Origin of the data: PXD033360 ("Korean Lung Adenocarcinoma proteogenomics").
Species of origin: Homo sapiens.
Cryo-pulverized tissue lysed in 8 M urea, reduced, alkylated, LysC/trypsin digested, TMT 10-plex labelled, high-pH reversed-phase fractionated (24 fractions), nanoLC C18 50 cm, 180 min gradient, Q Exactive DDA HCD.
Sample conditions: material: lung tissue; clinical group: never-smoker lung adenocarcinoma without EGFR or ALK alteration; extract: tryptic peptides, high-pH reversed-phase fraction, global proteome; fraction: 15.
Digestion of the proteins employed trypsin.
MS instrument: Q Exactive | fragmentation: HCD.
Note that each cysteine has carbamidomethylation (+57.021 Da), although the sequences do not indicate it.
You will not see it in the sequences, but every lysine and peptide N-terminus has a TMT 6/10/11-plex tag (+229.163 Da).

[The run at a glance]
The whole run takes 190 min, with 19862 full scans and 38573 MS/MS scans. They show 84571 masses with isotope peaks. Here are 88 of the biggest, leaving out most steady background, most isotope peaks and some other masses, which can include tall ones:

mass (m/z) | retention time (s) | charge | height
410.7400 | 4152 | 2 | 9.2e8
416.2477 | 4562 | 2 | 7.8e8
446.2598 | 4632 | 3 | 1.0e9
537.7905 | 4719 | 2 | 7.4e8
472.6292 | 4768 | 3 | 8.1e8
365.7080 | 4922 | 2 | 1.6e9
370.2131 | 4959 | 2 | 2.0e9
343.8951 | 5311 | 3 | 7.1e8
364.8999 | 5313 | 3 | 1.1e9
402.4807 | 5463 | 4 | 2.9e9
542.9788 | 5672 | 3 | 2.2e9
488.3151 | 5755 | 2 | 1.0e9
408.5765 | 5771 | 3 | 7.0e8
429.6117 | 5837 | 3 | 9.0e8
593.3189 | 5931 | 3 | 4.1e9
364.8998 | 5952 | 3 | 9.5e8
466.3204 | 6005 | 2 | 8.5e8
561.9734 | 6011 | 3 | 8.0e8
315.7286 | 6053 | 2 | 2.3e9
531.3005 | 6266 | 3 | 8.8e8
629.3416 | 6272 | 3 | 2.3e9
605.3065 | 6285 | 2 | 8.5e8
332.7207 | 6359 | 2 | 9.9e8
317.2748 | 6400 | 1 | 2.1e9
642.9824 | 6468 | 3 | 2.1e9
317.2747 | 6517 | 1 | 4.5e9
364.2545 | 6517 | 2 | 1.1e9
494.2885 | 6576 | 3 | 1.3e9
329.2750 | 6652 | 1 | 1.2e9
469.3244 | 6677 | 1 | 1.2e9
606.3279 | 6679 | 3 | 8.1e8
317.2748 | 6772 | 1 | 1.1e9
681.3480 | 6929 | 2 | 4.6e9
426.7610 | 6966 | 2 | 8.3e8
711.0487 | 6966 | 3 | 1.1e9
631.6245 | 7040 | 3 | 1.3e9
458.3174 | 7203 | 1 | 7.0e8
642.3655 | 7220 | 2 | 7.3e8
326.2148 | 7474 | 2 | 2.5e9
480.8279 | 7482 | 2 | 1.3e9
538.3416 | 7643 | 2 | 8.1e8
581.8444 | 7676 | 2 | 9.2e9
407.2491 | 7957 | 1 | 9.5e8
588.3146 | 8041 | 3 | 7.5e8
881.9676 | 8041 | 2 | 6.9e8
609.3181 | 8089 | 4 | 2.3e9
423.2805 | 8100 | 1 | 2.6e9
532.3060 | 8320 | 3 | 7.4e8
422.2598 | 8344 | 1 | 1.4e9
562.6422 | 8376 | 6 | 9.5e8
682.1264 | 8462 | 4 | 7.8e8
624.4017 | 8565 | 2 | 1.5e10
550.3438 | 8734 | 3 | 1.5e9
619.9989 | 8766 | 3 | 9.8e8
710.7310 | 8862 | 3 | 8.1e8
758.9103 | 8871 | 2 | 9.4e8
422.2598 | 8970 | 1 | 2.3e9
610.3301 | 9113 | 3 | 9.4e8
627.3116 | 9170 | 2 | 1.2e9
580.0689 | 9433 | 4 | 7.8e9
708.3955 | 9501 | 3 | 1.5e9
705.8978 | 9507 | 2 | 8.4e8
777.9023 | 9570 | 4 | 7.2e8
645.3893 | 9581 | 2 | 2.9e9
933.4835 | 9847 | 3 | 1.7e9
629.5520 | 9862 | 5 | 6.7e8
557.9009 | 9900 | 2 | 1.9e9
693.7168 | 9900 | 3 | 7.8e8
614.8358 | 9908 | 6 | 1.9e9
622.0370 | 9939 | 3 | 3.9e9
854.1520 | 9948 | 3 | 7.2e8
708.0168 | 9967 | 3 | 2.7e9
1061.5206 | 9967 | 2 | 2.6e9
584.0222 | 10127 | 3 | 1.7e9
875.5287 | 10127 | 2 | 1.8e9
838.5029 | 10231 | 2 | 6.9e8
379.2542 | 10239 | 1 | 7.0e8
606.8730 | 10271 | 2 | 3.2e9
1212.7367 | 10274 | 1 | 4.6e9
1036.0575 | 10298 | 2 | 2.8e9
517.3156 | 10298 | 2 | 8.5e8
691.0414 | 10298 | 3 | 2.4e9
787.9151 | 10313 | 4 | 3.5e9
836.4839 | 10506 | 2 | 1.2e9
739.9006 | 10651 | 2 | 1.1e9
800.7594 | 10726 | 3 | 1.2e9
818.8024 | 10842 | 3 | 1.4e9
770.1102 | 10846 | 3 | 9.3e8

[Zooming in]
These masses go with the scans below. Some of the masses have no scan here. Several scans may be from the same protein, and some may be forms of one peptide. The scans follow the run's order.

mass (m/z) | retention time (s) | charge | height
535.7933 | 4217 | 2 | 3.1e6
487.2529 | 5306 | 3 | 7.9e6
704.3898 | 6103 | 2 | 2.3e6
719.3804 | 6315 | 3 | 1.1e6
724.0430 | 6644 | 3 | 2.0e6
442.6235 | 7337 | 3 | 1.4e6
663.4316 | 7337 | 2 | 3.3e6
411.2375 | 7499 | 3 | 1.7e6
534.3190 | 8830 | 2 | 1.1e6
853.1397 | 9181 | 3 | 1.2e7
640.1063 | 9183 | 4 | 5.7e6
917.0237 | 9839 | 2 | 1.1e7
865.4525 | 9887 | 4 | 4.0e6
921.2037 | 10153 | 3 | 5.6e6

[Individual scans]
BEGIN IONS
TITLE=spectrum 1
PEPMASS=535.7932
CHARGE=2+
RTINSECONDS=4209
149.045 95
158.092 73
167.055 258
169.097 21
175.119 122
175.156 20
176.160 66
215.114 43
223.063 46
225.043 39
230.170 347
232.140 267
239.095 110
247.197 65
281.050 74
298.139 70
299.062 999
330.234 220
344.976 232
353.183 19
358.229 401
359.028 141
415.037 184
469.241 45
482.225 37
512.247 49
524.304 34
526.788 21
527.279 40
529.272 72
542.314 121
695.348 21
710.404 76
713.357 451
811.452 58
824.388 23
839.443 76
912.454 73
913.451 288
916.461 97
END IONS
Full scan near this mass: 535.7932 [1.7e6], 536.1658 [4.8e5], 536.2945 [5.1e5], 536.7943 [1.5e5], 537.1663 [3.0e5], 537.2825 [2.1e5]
Matches:
1) QPSPAEGR - 99%
Protein: Methionine--tRNA ligase, cytoplasmic (MARS1, P56192)
Ion assignments: 158.092 = y1-NH3, 175.119 = y1, 215.114 = y2-NH3, 230.170 = whole tag, 232.140 = y2, 298.139 = internal PAE, 330.234 = a1, 353.183 = internal PSPA, 358.229 = b1, 482.225 = internal PSPAE, 512.247 = y5-NH3, 524.304 = b3-H2O, 526.788 = p-H2O^2, 527.279 = p-NH3^2, 529.272 = y5, 542.314 = b3, 695.348 = y7-H2O, 710.404 = b5, 713.357 = y7, 811.452 = a6, 839.443 = b6

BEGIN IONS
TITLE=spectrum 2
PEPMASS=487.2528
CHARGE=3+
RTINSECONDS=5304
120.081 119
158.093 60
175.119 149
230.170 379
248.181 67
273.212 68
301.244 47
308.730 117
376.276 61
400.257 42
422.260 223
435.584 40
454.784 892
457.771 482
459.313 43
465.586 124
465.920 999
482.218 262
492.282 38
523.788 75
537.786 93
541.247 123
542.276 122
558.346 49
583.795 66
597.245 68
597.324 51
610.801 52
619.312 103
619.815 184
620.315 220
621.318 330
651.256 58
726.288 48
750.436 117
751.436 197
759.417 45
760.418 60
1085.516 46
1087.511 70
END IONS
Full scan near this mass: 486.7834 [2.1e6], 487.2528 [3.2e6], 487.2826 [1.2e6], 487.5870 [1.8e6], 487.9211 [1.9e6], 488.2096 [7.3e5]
Matches:
1) M(ox)KEDCFR - 90%
Protein: Dipeptidyl peptidase 1 (CTSC, P53634)
Ion assignments: 120.081 = F immonium, 158.093 = y1-NH3, 175.119 = y1, 230.170 = whole tag, 465.920 = p-CH4SO^3, 482.218 = y3, 542.276 = y6^2, 597.245 = y4, 726.288 = y5

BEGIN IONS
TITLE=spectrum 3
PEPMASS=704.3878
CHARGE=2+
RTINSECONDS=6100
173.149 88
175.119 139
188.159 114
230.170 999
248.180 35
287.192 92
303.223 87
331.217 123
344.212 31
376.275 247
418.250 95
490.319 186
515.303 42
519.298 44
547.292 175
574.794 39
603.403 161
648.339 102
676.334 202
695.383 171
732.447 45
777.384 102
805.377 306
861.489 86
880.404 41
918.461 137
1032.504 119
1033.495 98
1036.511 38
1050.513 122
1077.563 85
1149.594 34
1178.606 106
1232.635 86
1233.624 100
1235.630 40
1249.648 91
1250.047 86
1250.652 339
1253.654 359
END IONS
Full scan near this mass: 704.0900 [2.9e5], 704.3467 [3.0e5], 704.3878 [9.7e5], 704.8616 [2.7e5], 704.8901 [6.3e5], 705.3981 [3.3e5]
Matches:
1) TSEEELNK - 99%
Protein: Vacuolar protein sorting-associated protein 8 homolog (VPS8, Q8N3P4)
Ion assignments: 230.170 = whole tag, 303.223 = a1, 331.217 = b1, 376.275 = y1, 418.250 = b2, 490.319 = y2, 519.298 = a3, 547.292 = b3, 603.403 = y3, 648.339 = a4, 676.334 = b4, 695.383 = p-H2O^2, 732.447 = y4, 777.384 = a5, 805.377 = b5, 861.489 = y5, 918.461 = b6, 1032.504 = b7, 1077.563 = y7

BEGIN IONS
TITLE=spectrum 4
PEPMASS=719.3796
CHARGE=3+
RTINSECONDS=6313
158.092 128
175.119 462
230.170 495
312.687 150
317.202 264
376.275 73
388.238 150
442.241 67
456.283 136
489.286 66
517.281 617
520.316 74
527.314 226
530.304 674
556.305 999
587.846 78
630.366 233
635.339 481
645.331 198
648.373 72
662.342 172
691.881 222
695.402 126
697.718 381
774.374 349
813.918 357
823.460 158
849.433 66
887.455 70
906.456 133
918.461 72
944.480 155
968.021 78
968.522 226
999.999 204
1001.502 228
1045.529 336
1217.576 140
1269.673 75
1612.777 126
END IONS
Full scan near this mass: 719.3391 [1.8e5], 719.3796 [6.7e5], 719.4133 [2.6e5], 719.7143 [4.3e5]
Matches:
1) SARPAAGVGDTGIEDANAVR - 99%
Protein: Sialic acid-binding Ig-like lectin 9 (SIGLEC9, Q9Y336)
Ion assignments: 158.092 = y1-NH3, 175.119 = y1, 230.170 = whole tag, 312.687 = b4-NH3^2, 317.202 = b1, 388.238 = b2, 442.241 = y4-NH3, 527.314 = b3-NH3, 530.304 = y5, 556.305 = b10^2, 635.339 = b12^2, 645.331 = y6, 691.881 = b13^2, 695.402 = b5-NH3, 774.374 = y7, 813.918 = b15^2, 823.460 = b7-NH3, 849.433 = b16^2, 887.455 = y8, 906.456 = b17^2, 944.480 = y9, 1045.529 = y10, 1217.576 = y12, 1269.673 = b12, 1612.777 = y17

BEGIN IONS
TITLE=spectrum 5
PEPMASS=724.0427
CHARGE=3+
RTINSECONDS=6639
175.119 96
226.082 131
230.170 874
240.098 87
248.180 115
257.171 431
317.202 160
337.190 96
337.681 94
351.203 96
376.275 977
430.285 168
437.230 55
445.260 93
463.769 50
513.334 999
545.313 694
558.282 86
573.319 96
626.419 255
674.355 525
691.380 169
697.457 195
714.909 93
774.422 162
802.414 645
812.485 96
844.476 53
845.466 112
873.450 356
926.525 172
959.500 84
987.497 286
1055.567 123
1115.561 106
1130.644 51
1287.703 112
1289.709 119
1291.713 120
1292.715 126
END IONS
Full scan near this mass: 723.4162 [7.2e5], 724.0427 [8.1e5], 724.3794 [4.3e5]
Matches:
1) SLDEQANQENDALHK - 99%
Protein: GTP-binding protein 10 (GTPBP10, A4D1E9)
Ion assignments: 230.170 = whole tag, 257.171 = y2^2, 317.202 = b1, 376.275 = y1, 430.285 = b2, 463.769 = y6^2, 513.334 = y2, 545.313 = b3, 626.419 = y3, 674.355 = b4, 697.457 = y4, 774.422 = a5, 802.414 = b5, 812.485 = y5, 873.450 = b6, 926.525 = y6, 959.500 = a7, 987.497 = b7, 1055.567 = y7, 1115.561 = b8

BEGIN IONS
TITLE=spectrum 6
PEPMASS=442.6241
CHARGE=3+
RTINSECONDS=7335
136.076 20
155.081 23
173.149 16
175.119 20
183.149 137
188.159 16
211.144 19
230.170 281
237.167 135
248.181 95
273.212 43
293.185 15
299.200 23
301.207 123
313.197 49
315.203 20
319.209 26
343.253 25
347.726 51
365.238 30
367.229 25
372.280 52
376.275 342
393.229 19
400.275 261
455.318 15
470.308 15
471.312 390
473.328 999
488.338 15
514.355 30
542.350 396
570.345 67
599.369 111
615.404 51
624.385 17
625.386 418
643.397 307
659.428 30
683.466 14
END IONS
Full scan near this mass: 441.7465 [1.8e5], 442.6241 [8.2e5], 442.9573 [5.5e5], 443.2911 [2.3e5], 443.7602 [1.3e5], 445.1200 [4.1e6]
Matches:
1) AVAATPIPK - 99%
Protein: Dipeptidyl peptidase 1 (CTSC, P53634)
Ion assignments: 183.149 = internal PI-CO, 211.144 = internal PI, 230.170 = whole tag, 237.167 = y2^2, 273.212 = a1, 301.207 = b1, 372.280 = a2, 376.275 = y1, 400.275 = b2, 455.318 = y2-H2O, 471.312 = b3, 473.328 = y2, 514.355 = a4, 542.350 = b4, 615.404 = a5, 625.386 = b5-H2O, 643.397 = b5, 683.466 = y4

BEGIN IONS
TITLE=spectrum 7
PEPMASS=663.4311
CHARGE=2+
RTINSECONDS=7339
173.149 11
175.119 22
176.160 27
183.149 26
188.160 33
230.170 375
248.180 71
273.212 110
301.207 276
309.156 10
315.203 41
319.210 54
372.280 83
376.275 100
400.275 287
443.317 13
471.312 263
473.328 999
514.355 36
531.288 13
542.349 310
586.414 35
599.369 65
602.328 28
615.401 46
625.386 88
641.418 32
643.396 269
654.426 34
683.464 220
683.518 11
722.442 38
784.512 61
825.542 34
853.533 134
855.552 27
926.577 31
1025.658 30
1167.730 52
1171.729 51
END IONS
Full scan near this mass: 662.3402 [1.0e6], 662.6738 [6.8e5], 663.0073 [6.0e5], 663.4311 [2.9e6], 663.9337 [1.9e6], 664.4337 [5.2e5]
Same neutral mass as scan 6, at another charge and at about the same time. Recurring here: that scan's b1, b2, b3, b4, b5, y1, y2 and y4.
Matches:
1) AVAATPIPK - 99%
Protein: Dipeptidyl peptidase 1 (CTSC, P53634)
Ion assignments: 230.170 = whole tag, 273.212 = a1, 301.207 = b1, 372.280 = a2, 376.275 = y1, 400.275 = b2, 443.317 = a3, 471.312 = b3, 473.328 = y2, 514.355 = a4, 542.349 = b4, 586.414 = y3, 615.401 = a5, 625.386 = b5-H2O, 643.396 = b5, 654.426 = p-H2O^2, 683.464 = y4, 722.442 = b6-H2O, 784.512 = y5, 825.542 = a7, 853.533 = b7, 855.552 = y6, 926.577 = y7, 1025.658 = y8

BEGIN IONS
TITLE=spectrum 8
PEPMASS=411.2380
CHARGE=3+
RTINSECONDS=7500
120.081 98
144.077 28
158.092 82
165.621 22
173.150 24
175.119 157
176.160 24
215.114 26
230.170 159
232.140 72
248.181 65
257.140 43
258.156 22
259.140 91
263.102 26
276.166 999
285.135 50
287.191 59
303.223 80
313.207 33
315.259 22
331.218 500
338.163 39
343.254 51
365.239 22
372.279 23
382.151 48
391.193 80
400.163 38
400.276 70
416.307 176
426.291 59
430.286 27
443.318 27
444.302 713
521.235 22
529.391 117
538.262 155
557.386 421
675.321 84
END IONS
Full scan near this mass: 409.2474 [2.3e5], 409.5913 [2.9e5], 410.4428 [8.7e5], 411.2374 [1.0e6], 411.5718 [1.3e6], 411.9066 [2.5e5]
Matches:
1) TLLHFDTR - 99%
Protein: Vacuolar protein sorting-associated protein 8 homolog (VPS8, Q8N3P4)
Ion assignments: 120.081 = F immonium, 158.092 = y1-NH3, 175.119 = y1, 230.170 = whole tag, 257.140 = internal HF-CO, 258.156 = y2-H2O, 259.140 = y2-NH3, 263.102 = internal FD, 276.166 = y2, 285.135 = internal HF, 303.223 = a1, 331.218 = b1, 338.163 = y5^2, 391.193 = y3, 400.163 = internal HFD, 416.307 = a2, 426.291 = b2-H2O, 444.302 = b2, 521.235 = y4-NH3, 529.391 = a3, 538.262 = y4, 557.386 = b3, 675.321 = y5

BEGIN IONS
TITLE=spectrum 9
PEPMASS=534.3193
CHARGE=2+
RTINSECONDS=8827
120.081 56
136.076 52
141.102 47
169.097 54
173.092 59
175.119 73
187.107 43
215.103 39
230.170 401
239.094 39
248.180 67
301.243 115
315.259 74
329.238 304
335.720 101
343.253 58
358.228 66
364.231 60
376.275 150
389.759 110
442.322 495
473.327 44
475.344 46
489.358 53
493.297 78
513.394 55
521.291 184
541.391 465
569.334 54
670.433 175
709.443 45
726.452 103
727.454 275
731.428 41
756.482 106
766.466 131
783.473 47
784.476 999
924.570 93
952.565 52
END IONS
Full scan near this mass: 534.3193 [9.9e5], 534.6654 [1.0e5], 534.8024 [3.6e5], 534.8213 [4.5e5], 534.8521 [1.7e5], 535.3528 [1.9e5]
Matches:
1) VLVEGGPAP - 99%
Protein: Lymphocyte-specific protein 1 (LSP1, P33241)
Ion assignments: 169.097 = y2-H2O, 187.107 = y2, 230.170 = whole tag, 301.243 = a1, 329.238 = b1, 442.322 = b2, 513.394 = a3, 541.391 = b3, 670.433 = b4, 709.443 = b5-H2O, 727.454 = b5, 756.482 = a6, 766.466 = b6-H2O, 784.476 = b6, 924.570 = a8, 952.565 = b8

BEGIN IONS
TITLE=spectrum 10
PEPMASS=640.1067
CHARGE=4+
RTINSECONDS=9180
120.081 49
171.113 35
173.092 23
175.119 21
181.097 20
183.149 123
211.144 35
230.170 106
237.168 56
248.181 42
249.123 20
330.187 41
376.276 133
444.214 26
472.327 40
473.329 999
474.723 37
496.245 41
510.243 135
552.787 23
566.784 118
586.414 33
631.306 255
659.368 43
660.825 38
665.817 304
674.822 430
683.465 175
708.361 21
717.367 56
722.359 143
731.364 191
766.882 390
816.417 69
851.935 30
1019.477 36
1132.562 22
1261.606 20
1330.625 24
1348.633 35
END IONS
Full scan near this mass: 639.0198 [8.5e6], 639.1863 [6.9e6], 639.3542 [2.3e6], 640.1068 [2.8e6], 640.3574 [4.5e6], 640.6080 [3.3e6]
Relative to scan 6, this peptide measures about 1231.55 Da heavier. Shared peaks include that scan's y1, y2, y2^2 and y4.
Matches:
1) RGTDECAIESIAVAATPIPK - 99%
Protein: Dipeptidyl peptidase 1 (CTSC, P53634)
Ion assignments: 171.113 = internal AV, 173.092 = internal AT, 183.149 = internal PI-CO, 211.144 = internal PI, 230.170 = whole tag, 237.168 = y2^2, 330.187 = b4^2, 376.276 = y1, 473.329 = y2, 474.723 = b6^2, 510.243 = b7^2, 566.784 = b8^2, 586.414 = y3, 631.306 = b9^2, 659.368 = b4, 665.817 = b10-H2O^2, 674.822 = b10^2, 683.465 = y4, 722.359 = b11-H2O^2, 731.364 = b11^2, 766.882 = b12^2, 816.417 = b13^2, 851.935 = b14^2, 1019.477 = b7, 1132.562 = b8, 1261.606 = b9, 1330.625 = b10-H2O, 1348.633 = b10

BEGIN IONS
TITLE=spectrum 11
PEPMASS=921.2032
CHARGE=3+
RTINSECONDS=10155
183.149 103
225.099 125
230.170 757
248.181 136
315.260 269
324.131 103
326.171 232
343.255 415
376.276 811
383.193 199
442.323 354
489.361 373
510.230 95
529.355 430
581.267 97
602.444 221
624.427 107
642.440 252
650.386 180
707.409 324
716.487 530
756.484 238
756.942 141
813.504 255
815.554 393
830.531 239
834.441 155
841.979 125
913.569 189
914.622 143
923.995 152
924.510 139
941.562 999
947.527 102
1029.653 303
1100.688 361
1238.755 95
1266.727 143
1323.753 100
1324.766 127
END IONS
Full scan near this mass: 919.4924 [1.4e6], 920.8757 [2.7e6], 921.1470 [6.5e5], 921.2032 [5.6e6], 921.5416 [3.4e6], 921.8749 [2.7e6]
Matches:
1) IVSINGQPLDGLSHADVVNLLK isolated at M+1 - 99%
Protein: InaD-like protein (PATJ, Q8NI35)
Ion assignments: 225.099 = internal SH, 230.170 = whole tag, 315.260 = a1, 324.131 = internal HAD, 326.171 = internal PLD, 343.255 = b1, 376.276 = y1, 383.193 = internal PLDG, 442.323 = b2, 489.361 = y2, 529.355 = b3, 602.444 = y3, 624.427 = b4-H2O, 642.440 = b4, 716.487 = y4, 756.484 = b5, 813.504 = b6, 815.554 = y5, 913.569 = a7, 914.622 = y6, 923.995 = b16^2, 941.562 = b7, 1029.653 = y7, 1100.688 = y8, 1266.727 = b10, 1323.753 = b11, 1324.766 = b11+i

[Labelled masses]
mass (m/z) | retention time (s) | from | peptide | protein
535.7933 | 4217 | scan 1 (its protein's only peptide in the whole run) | QPSPAEGR | MARS1 (rests on one peptide)
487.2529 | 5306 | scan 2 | M(ox)KEDCFR | CTSC
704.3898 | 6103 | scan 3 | TSEEELNK | VPS8
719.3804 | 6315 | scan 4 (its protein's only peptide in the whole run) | SARPAAGVGDTGIEDANAVR | SIGLEC9 (rests on one peptide)
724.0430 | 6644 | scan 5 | SLDEQANQENDALHK | GTPBP10
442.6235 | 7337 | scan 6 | AVAATPIPK | CTSC
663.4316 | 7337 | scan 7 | AVAATPIPK | CTSC
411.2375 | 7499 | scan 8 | TLLHFDTR | VPS8
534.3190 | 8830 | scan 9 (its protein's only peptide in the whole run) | VLVEGGPAP | LSP1 (rests on one peptide)
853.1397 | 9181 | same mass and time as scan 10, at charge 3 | RGTDECAIESIAVAATPIPK | CTSC
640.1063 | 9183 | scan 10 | RGTDECAIESIAVAATPIPK | CTSC
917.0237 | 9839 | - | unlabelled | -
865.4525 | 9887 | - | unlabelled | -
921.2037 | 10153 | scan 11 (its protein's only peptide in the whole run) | IVSINGQPLDGLSHADVVNLLK isolated at M+1 | PATJ (rests on one peptide)

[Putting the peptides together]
- Scans 2, 6, 7 and 10: 3 peptides of Dipeptidyl peptidase 1 (CTSC, P53634). These scans cover residues 333-339 and 443-462 of its 463 residues.
- Scans 3 and 8: 2 peptides of Vacuolar protein sorting-associated protein 8 homolog (VPS8, Q8N3P4). These scans cover residues 18-25 and 779-786 of its 1428 residues.